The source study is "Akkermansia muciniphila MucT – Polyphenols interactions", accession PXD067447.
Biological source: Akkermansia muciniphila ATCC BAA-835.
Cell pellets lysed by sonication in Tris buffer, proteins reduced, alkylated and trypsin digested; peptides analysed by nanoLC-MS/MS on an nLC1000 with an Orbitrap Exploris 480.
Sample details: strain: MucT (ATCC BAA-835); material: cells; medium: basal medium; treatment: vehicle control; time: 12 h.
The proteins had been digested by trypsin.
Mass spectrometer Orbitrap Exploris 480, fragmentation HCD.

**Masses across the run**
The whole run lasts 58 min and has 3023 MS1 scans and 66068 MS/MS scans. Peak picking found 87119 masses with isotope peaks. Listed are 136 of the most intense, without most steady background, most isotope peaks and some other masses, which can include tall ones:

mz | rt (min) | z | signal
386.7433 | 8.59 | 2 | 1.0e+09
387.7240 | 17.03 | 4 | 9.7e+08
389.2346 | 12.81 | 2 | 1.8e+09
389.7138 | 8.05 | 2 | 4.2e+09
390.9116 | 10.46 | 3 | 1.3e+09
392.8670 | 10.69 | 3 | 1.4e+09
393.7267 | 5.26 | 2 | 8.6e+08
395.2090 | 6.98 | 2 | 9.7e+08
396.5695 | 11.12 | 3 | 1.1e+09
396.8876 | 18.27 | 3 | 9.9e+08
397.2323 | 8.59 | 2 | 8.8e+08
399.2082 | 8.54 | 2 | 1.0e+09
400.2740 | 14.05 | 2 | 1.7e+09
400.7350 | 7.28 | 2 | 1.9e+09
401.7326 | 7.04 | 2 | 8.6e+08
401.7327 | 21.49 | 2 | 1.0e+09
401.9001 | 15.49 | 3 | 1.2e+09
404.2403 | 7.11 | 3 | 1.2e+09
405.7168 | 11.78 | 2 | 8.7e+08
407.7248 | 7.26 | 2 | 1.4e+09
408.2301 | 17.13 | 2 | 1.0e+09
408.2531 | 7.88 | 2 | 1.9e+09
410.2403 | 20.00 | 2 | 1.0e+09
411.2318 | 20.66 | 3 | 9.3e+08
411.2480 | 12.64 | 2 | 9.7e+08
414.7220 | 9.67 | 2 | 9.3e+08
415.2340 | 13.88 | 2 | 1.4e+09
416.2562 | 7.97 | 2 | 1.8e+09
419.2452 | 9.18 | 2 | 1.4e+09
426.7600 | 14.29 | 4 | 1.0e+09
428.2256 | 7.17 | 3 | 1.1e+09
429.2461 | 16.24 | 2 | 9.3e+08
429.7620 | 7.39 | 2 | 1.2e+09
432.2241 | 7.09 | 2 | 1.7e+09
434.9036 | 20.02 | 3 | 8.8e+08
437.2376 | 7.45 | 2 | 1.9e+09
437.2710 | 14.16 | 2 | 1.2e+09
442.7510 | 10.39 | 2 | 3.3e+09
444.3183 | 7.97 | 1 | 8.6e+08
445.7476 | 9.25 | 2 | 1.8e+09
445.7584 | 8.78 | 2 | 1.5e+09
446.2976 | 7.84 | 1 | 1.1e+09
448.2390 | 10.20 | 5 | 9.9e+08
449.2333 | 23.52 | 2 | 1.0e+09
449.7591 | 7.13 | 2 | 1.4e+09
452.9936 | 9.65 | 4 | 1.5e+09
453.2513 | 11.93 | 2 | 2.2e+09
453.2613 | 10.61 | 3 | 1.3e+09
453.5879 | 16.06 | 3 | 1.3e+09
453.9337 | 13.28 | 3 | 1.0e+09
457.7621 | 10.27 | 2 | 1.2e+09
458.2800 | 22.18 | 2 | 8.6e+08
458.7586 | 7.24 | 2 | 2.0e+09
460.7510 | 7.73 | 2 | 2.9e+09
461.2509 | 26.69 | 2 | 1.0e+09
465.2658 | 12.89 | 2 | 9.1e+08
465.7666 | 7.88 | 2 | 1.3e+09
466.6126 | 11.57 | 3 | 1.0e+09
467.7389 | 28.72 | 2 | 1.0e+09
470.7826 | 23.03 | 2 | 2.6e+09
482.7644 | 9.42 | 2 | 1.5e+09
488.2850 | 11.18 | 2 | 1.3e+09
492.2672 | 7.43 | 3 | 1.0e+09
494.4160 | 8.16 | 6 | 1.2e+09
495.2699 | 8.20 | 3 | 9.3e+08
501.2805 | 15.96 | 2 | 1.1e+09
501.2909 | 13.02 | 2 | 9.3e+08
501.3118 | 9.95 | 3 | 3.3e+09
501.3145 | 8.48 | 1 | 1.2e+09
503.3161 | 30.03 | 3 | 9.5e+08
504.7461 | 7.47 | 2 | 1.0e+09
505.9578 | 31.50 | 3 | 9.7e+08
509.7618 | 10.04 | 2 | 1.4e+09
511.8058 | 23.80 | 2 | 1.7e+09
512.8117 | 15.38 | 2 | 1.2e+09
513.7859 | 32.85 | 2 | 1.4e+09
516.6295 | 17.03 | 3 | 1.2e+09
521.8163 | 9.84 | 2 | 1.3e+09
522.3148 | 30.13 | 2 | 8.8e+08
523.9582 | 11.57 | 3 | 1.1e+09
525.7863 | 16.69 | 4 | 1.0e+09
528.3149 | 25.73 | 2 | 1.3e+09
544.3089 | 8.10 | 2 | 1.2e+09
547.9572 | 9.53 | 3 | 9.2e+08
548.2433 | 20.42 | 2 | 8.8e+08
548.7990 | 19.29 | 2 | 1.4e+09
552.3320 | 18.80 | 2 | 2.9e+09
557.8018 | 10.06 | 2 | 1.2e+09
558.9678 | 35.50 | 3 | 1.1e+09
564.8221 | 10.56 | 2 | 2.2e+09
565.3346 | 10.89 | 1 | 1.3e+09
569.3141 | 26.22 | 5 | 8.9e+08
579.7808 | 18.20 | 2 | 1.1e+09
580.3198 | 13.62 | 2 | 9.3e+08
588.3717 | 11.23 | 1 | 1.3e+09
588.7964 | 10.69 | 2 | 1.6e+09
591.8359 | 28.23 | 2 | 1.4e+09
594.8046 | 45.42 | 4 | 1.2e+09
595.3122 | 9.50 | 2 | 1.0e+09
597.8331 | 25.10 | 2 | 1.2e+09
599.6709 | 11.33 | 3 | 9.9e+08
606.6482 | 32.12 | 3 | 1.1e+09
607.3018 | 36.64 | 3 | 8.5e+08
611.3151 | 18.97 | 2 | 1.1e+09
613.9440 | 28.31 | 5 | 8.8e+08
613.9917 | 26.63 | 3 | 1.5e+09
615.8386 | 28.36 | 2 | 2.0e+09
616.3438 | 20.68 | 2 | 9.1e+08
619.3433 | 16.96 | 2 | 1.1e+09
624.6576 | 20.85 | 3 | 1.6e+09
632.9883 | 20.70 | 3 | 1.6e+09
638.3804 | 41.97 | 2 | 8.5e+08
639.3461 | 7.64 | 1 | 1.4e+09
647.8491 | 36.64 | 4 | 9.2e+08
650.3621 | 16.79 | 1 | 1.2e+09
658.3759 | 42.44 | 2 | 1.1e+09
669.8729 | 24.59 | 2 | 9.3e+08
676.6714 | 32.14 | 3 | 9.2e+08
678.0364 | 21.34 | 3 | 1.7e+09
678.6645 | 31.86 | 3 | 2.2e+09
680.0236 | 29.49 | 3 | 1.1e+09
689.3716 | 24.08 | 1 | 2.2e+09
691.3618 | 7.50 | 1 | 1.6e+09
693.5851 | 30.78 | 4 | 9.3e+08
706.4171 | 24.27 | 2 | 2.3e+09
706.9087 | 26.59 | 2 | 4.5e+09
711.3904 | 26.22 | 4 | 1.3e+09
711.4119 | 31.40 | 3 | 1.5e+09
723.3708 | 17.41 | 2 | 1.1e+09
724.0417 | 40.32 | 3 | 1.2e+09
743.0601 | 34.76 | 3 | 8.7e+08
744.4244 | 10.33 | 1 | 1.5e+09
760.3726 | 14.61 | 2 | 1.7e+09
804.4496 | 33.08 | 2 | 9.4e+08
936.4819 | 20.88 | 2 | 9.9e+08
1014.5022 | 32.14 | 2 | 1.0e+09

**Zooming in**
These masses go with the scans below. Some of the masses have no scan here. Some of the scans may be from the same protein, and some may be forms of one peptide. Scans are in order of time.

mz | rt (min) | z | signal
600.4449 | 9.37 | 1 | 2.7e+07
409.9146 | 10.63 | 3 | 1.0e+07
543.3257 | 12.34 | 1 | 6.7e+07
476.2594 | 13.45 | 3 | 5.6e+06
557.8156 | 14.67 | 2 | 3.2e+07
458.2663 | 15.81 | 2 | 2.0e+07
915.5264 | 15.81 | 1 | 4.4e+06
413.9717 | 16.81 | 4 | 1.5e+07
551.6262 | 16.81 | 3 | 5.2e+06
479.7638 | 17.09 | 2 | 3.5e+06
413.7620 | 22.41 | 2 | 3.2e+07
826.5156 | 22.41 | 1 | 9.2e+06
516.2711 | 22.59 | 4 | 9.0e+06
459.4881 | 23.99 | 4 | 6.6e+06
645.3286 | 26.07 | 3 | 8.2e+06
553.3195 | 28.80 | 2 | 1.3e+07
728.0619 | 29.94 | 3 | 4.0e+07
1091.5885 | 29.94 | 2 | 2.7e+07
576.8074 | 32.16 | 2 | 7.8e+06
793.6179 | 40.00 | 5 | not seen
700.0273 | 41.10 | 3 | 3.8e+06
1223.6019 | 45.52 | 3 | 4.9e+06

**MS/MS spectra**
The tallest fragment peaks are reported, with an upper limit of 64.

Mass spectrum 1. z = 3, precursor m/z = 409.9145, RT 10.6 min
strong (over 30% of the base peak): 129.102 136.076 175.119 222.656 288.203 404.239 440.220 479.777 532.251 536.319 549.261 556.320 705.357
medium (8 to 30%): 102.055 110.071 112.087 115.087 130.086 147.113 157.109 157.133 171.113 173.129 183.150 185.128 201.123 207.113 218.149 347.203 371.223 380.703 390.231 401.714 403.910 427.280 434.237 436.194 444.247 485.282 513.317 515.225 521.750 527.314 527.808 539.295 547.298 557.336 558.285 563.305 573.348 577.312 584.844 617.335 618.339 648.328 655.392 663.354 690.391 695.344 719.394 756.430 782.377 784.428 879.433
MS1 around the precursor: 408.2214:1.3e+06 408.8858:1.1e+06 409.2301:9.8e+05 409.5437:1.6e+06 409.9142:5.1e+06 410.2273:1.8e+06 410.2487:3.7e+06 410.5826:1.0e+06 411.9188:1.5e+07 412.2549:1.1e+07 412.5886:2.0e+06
Fragment ions: 175.119 y1 +R | 222.656 y3++ +LR | 573.348 y4 +E | 479.777 y8++ | 536.319 y9++ +I | 485.282 b4 | 556.320 b5 +A | 655.392 b6 +V | 784.428 b7 +E | 527.314 b9++ +LR | 157.109 y1-H2O | 427.280 y3-NH3 | 527.808 y9-NH3++ | 539.295 b5-NH3 | 403.910 parent-H2O+++ | 404.239 parent-NH3+++ | 102.055 imm E | 112.087 imm R-NH3
Putative IDs:
#1 RISQAVELRR (0.99)
Source protein: Putative SAM-dependent methyltransferase (Amuc_1821, B2UN28)
Probably mixed in: IAYPSHNPEAK/3 at m/z 409.54, with 147.113 y1 | 185.128 b2 | 218.149 y2 | 444.247 y4 | 695.344 y6 | 782.377 y7 | 879.433 y8

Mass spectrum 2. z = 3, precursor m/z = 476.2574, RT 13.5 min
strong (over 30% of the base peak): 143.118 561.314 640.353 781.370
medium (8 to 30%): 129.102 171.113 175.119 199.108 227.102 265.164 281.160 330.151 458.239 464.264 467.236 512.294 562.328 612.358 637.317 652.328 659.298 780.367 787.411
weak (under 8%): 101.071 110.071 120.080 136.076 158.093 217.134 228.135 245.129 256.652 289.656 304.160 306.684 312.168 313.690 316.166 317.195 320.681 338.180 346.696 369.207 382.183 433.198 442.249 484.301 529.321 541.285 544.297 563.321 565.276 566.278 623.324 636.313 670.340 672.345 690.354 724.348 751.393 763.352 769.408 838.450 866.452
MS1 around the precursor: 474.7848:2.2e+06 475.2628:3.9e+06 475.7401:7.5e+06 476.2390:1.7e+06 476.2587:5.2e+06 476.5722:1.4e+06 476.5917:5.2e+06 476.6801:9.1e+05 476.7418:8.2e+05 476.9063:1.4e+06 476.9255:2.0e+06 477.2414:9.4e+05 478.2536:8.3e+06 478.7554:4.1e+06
Fragment ions: 175.119 y1 +R | 317.195 y3 +AA | 464.264 y4 +F | 561.314 y5 +P | 281.160 y5++ | 690.354 y6 +E | 787.411 y7 +P | 458.239 y8++ +Q | 171.113 b2 +VA | 512.294 b5 +RGQ | 256.652 b5++ | 640.353 b6 +Q | 320.681 b6++ | 369.207 b7++ +P | 866.452 b8 +E | 158.093 y1-NH3 | 672.345 y6-H2O | 769.408 y7-H2O | 623.324 b6-NH3 | 312.168 b6-NH3++ | 143.118 a2 | 484.301 a5 | 612.358 a6 | 838.450 a8 | 199.108 internal-PE-CO | 217.134 internal-PF-CO | 227.102 internal-PE | 245.129 internal-PF | 316.166 internal-PFA | 101.071 imm Q | 120.080 imm F
Putative IDs:
#1 VARGQQPEPFAAR (0.99)
Source protein: Putative SAM-dependent methyltransferase (Amuc_1821, B2UN28)
Probably mixed in: GIGSATCSVR/2 at m/z 475.74, with 228.135 b3 | 565.276 y5 | 636.313 y6 | 780.367 y8

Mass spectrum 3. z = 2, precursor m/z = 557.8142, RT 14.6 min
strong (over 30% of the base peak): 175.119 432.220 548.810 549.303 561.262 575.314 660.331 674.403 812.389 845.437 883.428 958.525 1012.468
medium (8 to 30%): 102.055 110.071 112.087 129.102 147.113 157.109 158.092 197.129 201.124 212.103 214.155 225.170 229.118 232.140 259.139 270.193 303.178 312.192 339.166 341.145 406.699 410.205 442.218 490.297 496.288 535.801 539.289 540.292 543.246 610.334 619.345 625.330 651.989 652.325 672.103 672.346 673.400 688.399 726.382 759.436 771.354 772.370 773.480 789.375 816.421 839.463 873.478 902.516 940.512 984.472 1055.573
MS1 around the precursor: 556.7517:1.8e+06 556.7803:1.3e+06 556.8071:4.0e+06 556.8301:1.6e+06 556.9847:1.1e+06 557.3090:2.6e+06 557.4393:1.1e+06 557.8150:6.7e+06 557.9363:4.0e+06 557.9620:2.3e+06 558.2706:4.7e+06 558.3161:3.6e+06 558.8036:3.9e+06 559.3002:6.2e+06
Fragment ions: 175.119 y1 +R | 490.297 y4 +TLT | 619.345 y5 +E | 845.437 y7 +PE | 958.525 y8 +L | 270.193 b2 +RL | 496.288 b4 +PE | 625.330 b5 +E | 726.382 b6 +T | 839.463 b7 +L | 940.512 b8 +T | 157.109 y1-H2O | 158.092 y1-NH3 | 259.139 y2-NH3 | 548.810 parent-H2O++ | 549.303 parent-NH3++ | 102.055 imm E | 112.087 imm R-NH3
Putative IDs:
#1 RLPEETLTR (0.99)
Source protein: Putative SAM-dependent methyltransferase (Amuc_1821, B2UN28)
Probably mixed in: IGRPDASDAEVEEAGR/3 at m/z 557.94, with 232.140 y2 | 303.178 y3 | 432.220 y4 | 561.262 y5 | 610.334 b6 | 660.331 y6 | 789.375 y7 | 812.389 b8 | 883.428 b9 | 1012.468 b10

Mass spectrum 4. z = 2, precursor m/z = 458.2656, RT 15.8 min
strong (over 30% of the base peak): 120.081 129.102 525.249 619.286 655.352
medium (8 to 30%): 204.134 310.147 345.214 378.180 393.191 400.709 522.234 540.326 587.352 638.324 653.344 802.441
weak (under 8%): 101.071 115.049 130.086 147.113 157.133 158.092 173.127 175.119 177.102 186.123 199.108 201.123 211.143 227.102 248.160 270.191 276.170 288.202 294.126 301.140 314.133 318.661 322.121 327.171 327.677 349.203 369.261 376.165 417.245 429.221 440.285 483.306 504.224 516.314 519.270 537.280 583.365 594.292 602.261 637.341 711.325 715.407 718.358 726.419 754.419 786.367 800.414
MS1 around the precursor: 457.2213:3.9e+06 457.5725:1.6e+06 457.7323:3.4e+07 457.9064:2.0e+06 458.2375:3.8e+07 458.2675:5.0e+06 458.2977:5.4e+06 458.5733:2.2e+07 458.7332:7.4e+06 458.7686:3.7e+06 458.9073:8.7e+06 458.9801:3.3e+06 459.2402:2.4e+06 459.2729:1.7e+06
Fragment ions: 175.119 y1 +R | 288.202 y2 +L | 417.245 y3 +E | 516.314 y4 +V | 587.352 y5 +A | 715.407 y6 +Q | 802.441 y7 +S | 201.123 b2 +IS | 158.092 y1-NH3 | 349.203 y6-H2O++ | 173.127 a2 | 101.071 imm Q
Putative IDs:
#1 ISQAVELR (0.90)
Source protein: Putative SAM-dependent methyltransferase (Amuc_1821, B2UN28)
Probably mixed in: RIVNGDVPESMR/3 at m/z 458.24, with 270.191 b2 | 369.261 b3 | 393.191 y3 | 483.306 b4 | 522.234 y4 | 540.326 b5 | 619.286 y5 | 655.352 b6 | 718.358 y6 | 754.419 b7

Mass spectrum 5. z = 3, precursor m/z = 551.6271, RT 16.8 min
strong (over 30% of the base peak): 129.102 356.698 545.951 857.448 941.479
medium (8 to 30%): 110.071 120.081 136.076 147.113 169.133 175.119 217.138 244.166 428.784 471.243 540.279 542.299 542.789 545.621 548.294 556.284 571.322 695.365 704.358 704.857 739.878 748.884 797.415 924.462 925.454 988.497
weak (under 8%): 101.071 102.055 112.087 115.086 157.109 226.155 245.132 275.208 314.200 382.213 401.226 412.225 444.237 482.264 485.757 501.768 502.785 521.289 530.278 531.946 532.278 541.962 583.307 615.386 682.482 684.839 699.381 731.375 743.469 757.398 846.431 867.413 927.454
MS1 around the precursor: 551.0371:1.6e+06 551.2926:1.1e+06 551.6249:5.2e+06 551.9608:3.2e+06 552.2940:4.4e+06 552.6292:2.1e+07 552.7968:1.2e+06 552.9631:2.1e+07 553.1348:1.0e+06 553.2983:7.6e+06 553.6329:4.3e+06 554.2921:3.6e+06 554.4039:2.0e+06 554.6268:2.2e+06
Fragment ions: 175.119 y1 +R | 356.698 y5++ | 556.284 y9++ | 684.839 y11++ +QE | 748.884 y12++ +K | 542.299 b4 | 941.479 b8 | 471.243 b8++ | 739.878 b12++ | 157.109 y1-H2O | 401.226 y3-NH3 | 548.294 y4-NH3 | 695.365 y5-NH3 | 867.413 y7-NH3 | 924.462 b8-NH3 | 545.621 parent-H2O+++ | 545.951 parent-NH3+++ | 101.071 imm Q | 102.055 imm E | 112.087 imm R-NH3 | 120.081 imm F
Putative IDs:
#1 RKQELNGDFFSRR (0.90)
Source protein: Putative SAM-dependent methyltransferase (Amuc_1821, B2UN28)
Probably mixed in: IMGTQPEGIR/2 at m/z 551.29, with 245.132 b2 | 571.322 y5 | 699.381 y6 | 857.448 y8 | 927.454 b9

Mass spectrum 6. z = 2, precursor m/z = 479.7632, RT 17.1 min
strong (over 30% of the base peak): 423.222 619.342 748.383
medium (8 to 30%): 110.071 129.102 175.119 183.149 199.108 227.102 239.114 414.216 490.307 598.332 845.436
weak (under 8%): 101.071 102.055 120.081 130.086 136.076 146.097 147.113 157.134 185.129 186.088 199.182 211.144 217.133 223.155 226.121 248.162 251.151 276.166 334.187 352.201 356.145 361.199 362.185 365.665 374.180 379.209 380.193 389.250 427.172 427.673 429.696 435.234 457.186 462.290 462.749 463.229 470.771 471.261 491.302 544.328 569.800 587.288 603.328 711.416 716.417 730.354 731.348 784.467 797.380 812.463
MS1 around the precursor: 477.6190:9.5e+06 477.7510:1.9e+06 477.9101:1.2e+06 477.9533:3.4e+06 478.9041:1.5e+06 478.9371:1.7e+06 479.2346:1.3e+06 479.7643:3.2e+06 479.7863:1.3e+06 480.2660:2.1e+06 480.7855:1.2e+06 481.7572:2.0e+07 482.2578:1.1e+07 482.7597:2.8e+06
Relative to scan 3, this peptide measures about 156.10 Da lighter. The peaks in common include scan 3's y1, y5 and y7.
Fragment ions: 175.119 y1 +R | 276.166 y2 +T | 389.250 y3 +L | 619.342 y5 +ET | 748.383 y6 +E | 845.436 y7 +P | 423.222 y7++ | 211.144 b2 +LP | 414.216 y7-H2O++ | 183.149 a2 | 199.108 internal-PE-CO | 227.102 internal-PE | 356.145 internal-PEE | 102.055 imm E
Putative IDs:
#1 LPEETLTR (0.99)
Source protein: Putative SAM-dependent methyltransferase (Amuc_1821, B2UN28)

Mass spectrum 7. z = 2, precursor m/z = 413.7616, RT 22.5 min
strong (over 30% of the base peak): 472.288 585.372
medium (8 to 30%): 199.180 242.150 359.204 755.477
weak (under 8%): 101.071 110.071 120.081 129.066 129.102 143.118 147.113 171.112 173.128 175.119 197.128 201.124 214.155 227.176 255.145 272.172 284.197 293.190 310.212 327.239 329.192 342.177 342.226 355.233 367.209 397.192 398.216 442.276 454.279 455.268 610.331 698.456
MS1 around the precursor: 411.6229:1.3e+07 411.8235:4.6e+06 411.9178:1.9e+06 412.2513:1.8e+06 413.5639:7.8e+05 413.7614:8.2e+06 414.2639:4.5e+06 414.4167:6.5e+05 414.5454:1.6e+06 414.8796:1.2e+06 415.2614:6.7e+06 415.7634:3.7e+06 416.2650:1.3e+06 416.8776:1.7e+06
Fragment ions: 175.119 y1 +R | 272.172 y2 +P | 359.204 y3 +S | 472.288 y4 +I | 585.372 y5 +I | 293.190 y5++ | 698.456 y6 +L | 755.477 y7 +G | 129.066 b2 +AG | 242.150 b3 +L | 355.233 b4 +I | 255.145 y2-NH3 | 342.177 y3-NH3 | 454.279 y4-H2O | 101.071 a2 | 214.155 a3 | 327.239 a4 | 143.118 internal-GL-CO | 171.112 internal-GL | 173.128 internal-IS-CO | 199.180 internal-LI-CO | 201.124 internal-IS | 227.176 internal-LI | 284.197 internal-GLI
Putative IDs:
#1 AGLIISPR (0.99)
Source protein: Putative SAM-dependent methyltransferase (Amuc_1821, B2UN28)

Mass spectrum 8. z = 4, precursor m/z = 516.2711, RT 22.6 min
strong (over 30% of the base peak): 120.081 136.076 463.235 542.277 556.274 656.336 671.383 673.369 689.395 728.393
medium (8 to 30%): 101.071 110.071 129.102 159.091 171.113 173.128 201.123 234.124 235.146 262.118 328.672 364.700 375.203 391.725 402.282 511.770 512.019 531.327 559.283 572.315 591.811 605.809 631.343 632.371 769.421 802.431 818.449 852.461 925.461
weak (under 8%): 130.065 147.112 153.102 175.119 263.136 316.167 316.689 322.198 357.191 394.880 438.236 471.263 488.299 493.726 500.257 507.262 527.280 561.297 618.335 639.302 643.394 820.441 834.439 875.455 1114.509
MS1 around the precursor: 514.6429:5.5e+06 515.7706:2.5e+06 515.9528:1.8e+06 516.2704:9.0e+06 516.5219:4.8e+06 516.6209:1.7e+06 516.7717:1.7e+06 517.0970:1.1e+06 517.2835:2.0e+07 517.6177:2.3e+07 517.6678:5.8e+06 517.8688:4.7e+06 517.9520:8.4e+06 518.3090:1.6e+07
Fragment ions: 147.112 y1 +K | 402.282 y3 +VR | 531.327 y4 +E | 632.371 y5 +T | 316.689 y5++ | 689.395 y6 +G | 852.461 y7 +Y | 488.299 b4 | 673.369 b6 +QG | 925.461 b8 +HD | 463.235 b8++ | 556.274 b9++ +W | 605.809 b10++ +V | 129.102 y1-H2O | 671.383 y6-H2O | 834.439 y7-H2O | 511.770 parent-H2O++++ | 512.019 parent-NH3++++ | 101.071 imm Q | 110.071 imm H | 120.081 imm F | 136.076 imm Y | 159.091 imm W
Putative IDs:
#1 ARIFQGHDWVYGTEVRK (0.50)
#2 ARLFQGHDWVYGTEVRK (0.50)
I/L variants: identical fragment masses.
Source protein: Putative SAM-dependent methyltransferase (Amuc_1821, B2UN28)
Probably mixed in: TVNRTVFPNLQEK/3 at m/z 515.95, with 201.123 b2 | 572.315 b5 | 631.343 y5 | 728.393 y6 | 818.449 b7 | 875.455 y7

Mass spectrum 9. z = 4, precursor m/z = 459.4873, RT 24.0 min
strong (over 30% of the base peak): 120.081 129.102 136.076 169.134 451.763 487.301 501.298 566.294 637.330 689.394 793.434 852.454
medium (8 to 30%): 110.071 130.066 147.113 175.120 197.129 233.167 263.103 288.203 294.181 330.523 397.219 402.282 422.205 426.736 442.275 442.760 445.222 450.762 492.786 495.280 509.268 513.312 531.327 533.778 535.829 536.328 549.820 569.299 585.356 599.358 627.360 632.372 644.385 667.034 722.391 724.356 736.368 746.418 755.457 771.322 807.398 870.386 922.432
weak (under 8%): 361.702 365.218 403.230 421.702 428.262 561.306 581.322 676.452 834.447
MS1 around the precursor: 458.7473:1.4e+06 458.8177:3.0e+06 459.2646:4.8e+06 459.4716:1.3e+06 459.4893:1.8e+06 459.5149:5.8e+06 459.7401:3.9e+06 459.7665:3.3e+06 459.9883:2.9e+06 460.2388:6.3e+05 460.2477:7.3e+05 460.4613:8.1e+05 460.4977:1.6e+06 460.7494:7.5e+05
Fragment ions: 147.113 y1 +K | 402.282 y3 +VR | 531.327 y4 +E | 632.372 y5 +T | 689.394 y6 +G | 852.454 y7 +Y | 426.736 y7++ | 569.299 y9++ +WV | 129.102 y1-H2O | 513.312 y4-H2O | 834.447 y7-H2O | 233.167 a2 | 110.071 imm H | 120.081 imm F | 136.076 imm Y
Putative IDs:
#1 IFQGHDWVYGTEVRK (0.50)
#2 LFQGHDWVYGTEVRK (0.50)
I/L variants: identical fragment masses.
Source protein: Putative SAM-dependent methyltransferase (Amuc_1821, B2UN28)
Probably mixed in: RATIANKFVPVAGGSAFK/4 at m/z 459.26, with 294.181 y2 | 365.218 y3 | 442.275 b4 | 509.268 y5 | 566.294 y6 | 627.360 b6 | 637.330 y7 | 755.457 b7

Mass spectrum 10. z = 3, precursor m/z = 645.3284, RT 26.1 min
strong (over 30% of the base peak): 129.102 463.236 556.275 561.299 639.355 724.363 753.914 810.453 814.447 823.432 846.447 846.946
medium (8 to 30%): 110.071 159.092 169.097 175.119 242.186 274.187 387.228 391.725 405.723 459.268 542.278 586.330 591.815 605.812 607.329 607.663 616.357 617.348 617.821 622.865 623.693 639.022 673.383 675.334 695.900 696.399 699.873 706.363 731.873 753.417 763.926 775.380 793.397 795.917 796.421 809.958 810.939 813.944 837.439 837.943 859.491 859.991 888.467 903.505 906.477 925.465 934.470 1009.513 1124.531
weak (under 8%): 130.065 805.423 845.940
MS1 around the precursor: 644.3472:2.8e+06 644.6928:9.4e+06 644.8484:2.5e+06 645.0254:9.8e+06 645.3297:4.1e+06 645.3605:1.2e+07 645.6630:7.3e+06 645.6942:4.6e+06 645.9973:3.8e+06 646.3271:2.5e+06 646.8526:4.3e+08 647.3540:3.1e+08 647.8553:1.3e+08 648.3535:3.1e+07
Fragment ions: 175.119 y1 +R | 274.187 y2 +V | 561.299 y5 +GTE | 724.363 y6 +Y | 823.432 y7 +V | 1009.513 y8 +W | 1124.531 y9 +D | 616.357 b5 | 673.383 b6 +G | 405.723 b7++ +H | 925.465 b8 +D | 463.236 b8++ | 556.275 b9++ +W | 605.812 b10++ +V | 805.423 y7-H2O | 110.071 imm H | 159.092 imm W
Putative IDs:
#1 ARIFQGHDWVYGTEVR (0.50)
#2 ARLFQGHDWVYGTEVR (0.50)
I/L variants: identical fragment masses.
Source protein: Putative SAM-dependent methyltransferase (Amuc_1821, B2UN28)

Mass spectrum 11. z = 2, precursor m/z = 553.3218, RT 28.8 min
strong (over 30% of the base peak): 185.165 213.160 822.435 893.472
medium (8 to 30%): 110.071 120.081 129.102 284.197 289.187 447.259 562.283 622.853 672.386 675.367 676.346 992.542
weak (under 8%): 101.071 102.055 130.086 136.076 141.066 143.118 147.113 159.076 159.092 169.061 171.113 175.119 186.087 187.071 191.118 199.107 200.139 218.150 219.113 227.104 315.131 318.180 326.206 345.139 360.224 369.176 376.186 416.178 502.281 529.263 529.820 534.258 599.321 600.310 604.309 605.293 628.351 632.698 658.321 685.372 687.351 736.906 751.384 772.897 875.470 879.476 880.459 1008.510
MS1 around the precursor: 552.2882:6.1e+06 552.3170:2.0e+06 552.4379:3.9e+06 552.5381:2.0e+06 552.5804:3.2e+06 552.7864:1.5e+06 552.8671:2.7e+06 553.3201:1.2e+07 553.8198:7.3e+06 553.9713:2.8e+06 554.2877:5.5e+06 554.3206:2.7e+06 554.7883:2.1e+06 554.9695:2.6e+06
Fragment ions: 147.113 y1 +K | 218.150 y2 +A | 289.187 y3 +A | 360.224 y4 +A | 447.259 y5 +S | 562.283 y6 +D | 675.367 y7 +L | 822.435 y8 +F | 893.472 y9 +A | 992.542 y10 +V | 213.160 b2 +IV | 284.197 b3 +A | 129.102 y1-H2O | 130.086 y1-NH3 | 200.139 y2-H2O | 875.470 y9-H2O | 185.165 a2 | 141.066 internal-SA-H2O | 143.118 internal-VA-CO | 159.076 internal-SA | 171.113 internal-VA | 191.118 internal-AF-CO | 219.113 internal-AF | 318.180 internal-VAF | 345.139 internal-DSAA | 376.186 internal-FLD | 120.081 imm F
Putative IDs:
#1 IVAFLDSAAAK (0.90)
Source protein: 5-oxopent-3-ene-1,2,5-tricarboxylate decarboxylase (Amuc_0064, B2ULC0)

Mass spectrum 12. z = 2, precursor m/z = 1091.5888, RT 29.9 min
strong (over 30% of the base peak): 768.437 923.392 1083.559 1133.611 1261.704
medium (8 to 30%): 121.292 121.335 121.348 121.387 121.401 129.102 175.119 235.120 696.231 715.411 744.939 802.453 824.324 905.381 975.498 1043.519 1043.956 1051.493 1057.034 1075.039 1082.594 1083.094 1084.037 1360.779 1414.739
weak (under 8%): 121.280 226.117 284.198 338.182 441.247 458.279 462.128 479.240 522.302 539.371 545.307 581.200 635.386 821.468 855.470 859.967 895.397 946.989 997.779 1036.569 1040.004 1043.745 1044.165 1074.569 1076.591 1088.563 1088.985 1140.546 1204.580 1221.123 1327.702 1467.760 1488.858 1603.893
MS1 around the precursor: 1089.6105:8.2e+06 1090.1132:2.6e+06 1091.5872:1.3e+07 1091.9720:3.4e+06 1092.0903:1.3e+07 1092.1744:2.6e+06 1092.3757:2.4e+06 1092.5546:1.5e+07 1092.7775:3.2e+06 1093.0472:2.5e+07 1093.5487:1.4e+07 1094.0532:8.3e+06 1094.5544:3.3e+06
Fragment ions: 175.119 y1 +R | 458.279 y4 +PSV | 545.307 y5 +S | 715.411 y7 +GI | 1327.702 y13 | 1414.739 y14 +S | 284.198 b3 +GII | 539.371 b5 +VR | 768.437 b7 +ND | 855.470 b8 +S | 1083.559 b10 +PM | 1467.760 b14 | 441.247 y4-NH3 | 1082.594 parent-H2O++ | 1083.094 parent-NH3++
Putative IDs:
#1 GIIVRNDSPMLAAEGISPSVR (0.90)
Source protein: Putative SAM-dependent methyltransferase (Amuc_1821, B2UN28)

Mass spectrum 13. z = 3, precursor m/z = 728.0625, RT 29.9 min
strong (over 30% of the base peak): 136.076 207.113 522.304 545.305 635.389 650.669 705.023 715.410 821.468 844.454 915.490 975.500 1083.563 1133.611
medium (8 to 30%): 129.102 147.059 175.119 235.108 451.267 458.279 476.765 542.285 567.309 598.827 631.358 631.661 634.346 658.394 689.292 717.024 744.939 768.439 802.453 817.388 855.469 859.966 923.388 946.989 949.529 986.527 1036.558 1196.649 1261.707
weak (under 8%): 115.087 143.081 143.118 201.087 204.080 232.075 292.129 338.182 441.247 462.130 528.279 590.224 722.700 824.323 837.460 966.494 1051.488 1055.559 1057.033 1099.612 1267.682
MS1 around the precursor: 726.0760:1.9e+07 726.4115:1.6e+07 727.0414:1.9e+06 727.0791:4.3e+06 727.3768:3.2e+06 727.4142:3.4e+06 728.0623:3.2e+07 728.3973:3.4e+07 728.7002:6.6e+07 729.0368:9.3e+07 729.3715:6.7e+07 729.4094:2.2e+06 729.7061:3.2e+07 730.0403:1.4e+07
The same neutral mass as scan 12, at another charge and at about the same time. Recurring here: scan 12's b7, b8, b10, y1, y5 and y7.
Fragment ions: 175.119 y1 +R | 545.305 y5 | 658.394 y6 +I | 715.410 y7 +G | 844.454 y8 +E | 915.490 y9 +A | 986.527 y10 +A | 1099.612 y11 +L | 768.439 b7 | 855.469 b8 +S | 476.765 b9++ +P | 1083.563 b10 +M | 542.285 b10++ | 1196.649 b11 +L | 598.827 b11++ | 1267.682 b12 +A | 634.346 b12++ | 441.247 y4-NH3 | 528.279 y5-NH3 | 837.460 b8-H2O | 143.118 a2
Putative IDs:
#1 GIIVRNDSPMLAAEGISPSVR (0.99)
Source protein: Putative SAM-dependent methyltransferase (Amuc_1821, B2UN28)

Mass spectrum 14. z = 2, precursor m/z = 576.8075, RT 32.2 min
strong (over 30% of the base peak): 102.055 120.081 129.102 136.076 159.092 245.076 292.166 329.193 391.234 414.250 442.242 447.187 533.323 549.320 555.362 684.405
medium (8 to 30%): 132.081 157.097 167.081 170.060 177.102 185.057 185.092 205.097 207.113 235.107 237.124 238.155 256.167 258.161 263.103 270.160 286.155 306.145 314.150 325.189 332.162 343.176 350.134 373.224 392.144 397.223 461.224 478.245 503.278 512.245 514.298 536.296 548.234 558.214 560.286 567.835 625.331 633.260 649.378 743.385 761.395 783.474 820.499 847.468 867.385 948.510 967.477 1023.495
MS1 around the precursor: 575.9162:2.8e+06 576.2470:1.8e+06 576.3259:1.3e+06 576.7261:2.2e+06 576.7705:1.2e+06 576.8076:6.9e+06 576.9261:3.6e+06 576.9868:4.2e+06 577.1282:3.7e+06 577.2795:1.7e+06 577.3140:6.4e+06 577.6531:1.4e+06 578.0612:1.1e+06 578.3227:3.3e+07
Fragment ions: 329.193 y3 +PGR | 555.362 y5 +LL | 684.405 y6 +E | 847.468 y7 +Y | 948.510 y8 +T | 205.097 b2 +GF | 306.145 b3 +T | 177.102 a2 | 102.055 imm E | 120.081 imm F | 136.076 imm Y
Putative IDs:
#1 GFTYELLPGR (0.99)
Source protein: Putative SAM-dependent methyltransferase (Amuc_1821, B2UN28)
Probably mixed in: RLEHLIENVLSYSR/3 at m/z 576.98, with 512.245 y4 | 536.296 b4 | 625.331 y5 | 649.378 b5

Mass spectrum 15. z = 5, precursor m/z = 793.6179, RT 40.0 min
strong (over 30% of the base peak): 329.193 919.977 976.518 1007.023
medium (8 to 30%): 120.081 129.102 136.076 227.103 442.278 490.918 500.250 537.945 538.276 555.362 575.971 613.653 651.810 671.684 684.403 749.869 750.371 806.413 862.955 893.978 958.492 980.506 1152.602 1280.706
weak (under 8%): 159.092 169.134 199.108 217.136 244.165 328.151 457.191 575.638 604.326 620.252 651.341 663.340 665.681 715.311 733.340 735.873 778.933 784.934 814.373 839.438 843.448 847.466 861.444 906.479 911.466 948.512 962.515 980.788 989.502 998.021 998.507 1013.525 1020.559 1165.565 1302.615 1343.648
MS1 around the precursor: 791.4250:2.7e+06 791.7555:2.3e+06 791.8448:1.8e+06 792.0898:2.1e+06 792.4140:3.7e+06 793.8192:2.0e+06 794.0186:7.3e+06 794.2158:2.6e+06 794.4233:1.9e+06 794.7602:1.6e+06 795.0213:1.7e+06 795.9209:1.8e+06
Relative to scan 14, this peptide measures about 2811.45 Da heavier. Shared peaks include that scan's y3, y5, y6, y7 and y8.
Fragment ions: 329.193 y3 +PGR | 442.278 y4 +L | 555.362 y5 +L | 684.403 y6 +E | 847.466 y7 +Y | 948.512 y8 +T | 1152.602 y10 +GF | 1280.706 y11 +K | 778.933 y13++ +YL | 843.448 y14++ +E | 893.978 y15++ +T | 958.492 y16++ +E | 1007.023 y17++ +P | 671.684 y17+++ | 1165.565 b10 | 1302.615 b11 +H | 651.810 b11++ | 749.869 b13++ +PV | 500.250 b13+++ | 806.413 b14++ +L | 537.945 b14+++ | 862.955 b15++ +L | 575.638 b15+++ | 919.977 b16++ +N | 613.653 b16+++ | 976.518 b17++ +I | 651.341 b17+++ | 998.021 y17-H2O++ | 998.507 y17-NH3++ | 911.466 b16-NH3++ | 217.136 a2 | 199.108 internal-PE-CO | 227.103 internal-PE | 328.151 internal-PET | 457.191 internal-PETE | 733.340 internal-PETEYL | 120.081 imm F | 136.076 imm Y | 538.276 b14+++ isotope | 575.971 b15+++ isotope | 750.371 b13++ isotope
Putative IDs:
#1 LMQQHGQRADHPVLLNIPETEYLKGFTYELLPGR (0.99)
Source protein: Putative SAM-dependent methyltransferase (Amuc_1821, B2UN28)

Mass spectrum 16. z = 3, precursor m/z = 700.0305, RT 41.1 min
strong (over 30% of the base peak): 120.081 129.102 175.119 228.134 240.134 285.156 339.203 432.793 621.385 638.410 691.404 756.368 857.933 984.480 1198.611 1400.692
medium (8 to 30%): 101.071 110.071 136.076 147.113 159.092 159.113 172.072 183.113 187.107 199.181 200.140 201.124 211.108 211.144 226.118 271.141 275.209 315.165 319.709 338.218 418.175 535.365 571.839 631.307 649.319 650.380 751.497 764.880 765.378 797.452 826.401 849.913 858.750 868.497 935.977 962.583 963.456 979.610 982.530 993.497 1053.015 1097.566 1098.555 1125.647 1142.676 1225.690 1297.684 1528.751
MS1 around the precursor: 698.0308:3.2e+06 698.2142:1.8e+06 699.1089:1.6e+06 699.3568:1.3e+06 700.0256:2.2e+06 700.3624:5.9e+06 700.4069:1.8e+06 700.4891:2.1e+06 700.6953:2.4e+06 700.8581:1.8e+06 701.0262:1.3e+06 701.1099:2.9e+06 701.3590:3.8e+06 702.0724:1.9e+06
Fragment ions: 147.113 y1 +K | 275.209 y2 +K | 535.365 y4 +FL | 797.452 y6 +FD | 868.497 y7 +A | 982.530 y8 +N | 1097.566 y9 +D | 1198.611 y10 +T | 1297.684 y11 +V | 1400.692 y12 +C | 1528.751 y13 +Q | 764.880 y13++ | 857.933 y15++ +SV | 935.977 y17++ +GV | 228.134 b2 +LN | 285.156 b3 +G | 129.102 y1-H2O | 756.368 y13-NH3++ | 211.108 b2-NH3 | 984.480 b10-NH3 | 200.140 a2 | 271.141 internal-NGV | 315.165 internal-SVQ | 418.175 internal-SVQC | 101.071 imm Q | 120.081 imm F | 765.378 y13++ isotope
Putative IDs:
#1 LNGVSVQCVTDNAFDFLKK (0.99)
Source protein: Putative SAM-dependent methyltransferase (Amuc_1821, B2UN28)

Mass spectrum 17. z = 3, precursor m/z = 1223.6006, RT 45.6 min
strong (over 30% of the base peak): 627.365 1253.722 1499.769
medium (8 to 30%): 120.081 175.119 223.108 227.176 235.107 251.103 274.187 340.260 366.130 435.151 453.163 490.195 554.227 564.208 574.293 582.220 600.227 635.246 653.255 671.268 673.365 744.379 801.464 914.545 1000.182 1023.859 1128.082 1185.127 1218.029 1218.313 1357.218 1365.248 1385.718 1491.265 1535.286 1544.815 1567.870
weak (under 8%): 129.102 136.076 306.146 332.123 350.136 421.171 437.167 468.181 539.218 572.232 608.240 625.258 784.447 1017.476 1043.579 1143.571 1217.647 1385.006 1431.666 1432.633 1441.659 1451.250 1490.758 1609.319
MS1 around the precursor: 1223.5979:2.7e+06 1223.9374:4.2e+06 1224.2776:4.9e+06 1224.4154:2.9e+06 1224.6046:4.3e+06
Fragment ions: 175.119 y1 +R | 274.187 y2 +V | 574.293 y5 +NGE | 673.365 y6 +V | 801.464 y7 +K | 914.545 y8 +L | 1043.579 y9 +E | 1253.722 y11 +PL | 627.365 y11++ | 1567.870 y15 | 784.447 y15++ | 1128.082 y22++ | 1357.218 y26++ | 1385.718 y27++ +G | 1451.250 y28++ +M | 1499.769 y29++ +P | 1535.286 y30++ +A | 251.103 b2 +SY | 366.130 b3 +D | 453.163 b4 +S | 600.227 b5 +F | 671.268 b6 +A | 1490.758 y29-H2O++ | 1491.265 y29-NH3++ | 435.151 b4-H2O | 582.220 b5-H2O | 653.255 b6-H2O | 223.108 a2 | 572.232 a5 | 235.107 internal-SF | 306.146 internal-SFA | 332.123 internal-DSF-H2O | 350.136 internal-DSF | 421.171 internal-DSFA | 120.081 imm F | 136.076 imm Y
Putative IDs:
#1 SYDSFAPMGPTFISADELGDGSGIPLELKVNGEVR (0.99)
Source protein: 5-oxopent-3-ene-1,2,5-tricarboxylate decarboxylase (Amuc_0064, B2ULC0)

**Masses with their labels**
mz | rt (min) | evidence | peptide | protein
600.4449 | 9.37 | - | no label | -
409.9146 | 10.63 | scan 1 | RISQAVELRR | Putative SAM-dependent methyltransferase (B2UN28)
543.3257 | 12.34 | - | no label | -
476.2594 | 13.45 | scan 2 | VARGQQPEPFAAR | Putative SAM-dependent methyltransferase (B2UN28)
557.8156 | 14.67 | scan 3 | RLPEETLTR | Putative SAM-dependent methyltransferase (B2UN28)
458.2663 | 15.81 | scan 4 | ISQAVELR | Putative SAM-dependent methyltransferase (B2UN28)
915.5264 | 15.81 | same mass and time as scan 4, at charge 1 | ISQAVELR | Putative SAM-dependent methyltransferase (B2UN28)
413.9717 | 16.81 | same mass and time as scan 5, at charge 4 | RKQELNGDFFSRR | Putative SAM-dependent methyltransferase (B2UN28)
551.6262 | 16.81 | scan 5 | RKQELNGDFFSRR | Putative SAM-dependent methyltransferase (B2UN28)
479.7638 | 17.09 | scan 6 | LPEETLTR | Putative SAM-dependent methyltransferase (B2UN28)
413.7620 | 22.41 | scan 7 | AGLIISPR | Putative SAM-dependent methyltransferase (B2UN28)
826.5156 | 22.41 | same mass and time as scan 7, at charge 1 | AGLIISPR | Putative SAM-dependent methyltransferase (B2UN28)
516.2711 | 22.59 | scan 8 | ARIFQGHDWVYGTEVRK (I or L uncertain) | Putative SAM-dependent methyltransferase (B2UN28)
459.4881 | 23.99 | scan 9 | IFQGHDWVYGTEVRK (I or L uncertain) | Putative SAM-dependent methyltransferase (B2UN28)
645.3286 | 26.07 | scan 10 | ARIFQGHDWVYGTEVR (I or L uncertain) | Putative SAM-dependent methyltransferase (B2UN28)
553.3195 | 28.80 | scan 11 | IVAFLDSAAAK | 5-oxopent-3-ene-1,2,5-tricarboxylate decarboxylase (B2ULC0)
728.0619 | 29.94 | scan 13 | GIIVRNDSPMLAAEGISPSVR | Putative SAM-dependent methyltransferase (B2UN28)
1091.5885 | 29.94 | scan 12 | GIIVRNDSPMLAAEGISPSVR | Putative SAM-dependent methyltransferase (B2UN28)
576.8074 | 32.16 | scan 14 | GFTYELLPGR | Putative SAM-dependent methyltransferase (B2UN28)
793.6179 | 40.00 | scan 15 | LMQQHGQRADHPVLLNIPETEYLKGFTYELLPGR | Putative SAM-dependent methyltransferase (B2UN28)
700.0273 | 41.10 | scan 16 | LNGVSVQCVTDNAFDFLKK | Putative SAM-dependent methyltransferase (B2UN28)
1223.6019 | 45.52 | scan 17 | SYDSFAPMGPTFISADELGDGSGIPLELKVNGEVR | 5-oxopent-3-ene-1,2,5-tricarboxylate decarboxylase (B2ULC0)

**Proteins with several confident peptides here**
- Scans 1, 2, 3, 4, 5, 6, 7, 8, 9, 10, 12, 13, 14, 15 and 16: 14 peptides of Putative SAM-dependent methyltransferase (Amuc_1821, B2UN28). These scans cover residues 2-26, 66-87, 89-97, 146-179, 258-276 and 361-394 of its 394 residues.
- Scans 11 and 17: 2 peptides of 5-oxopent-3-ene-1,2,5-tricarboxylate decarboxylase (Amuc_0064, B2ULC0). These scans cover residues 53-63 and 183-217 of its 292 residues.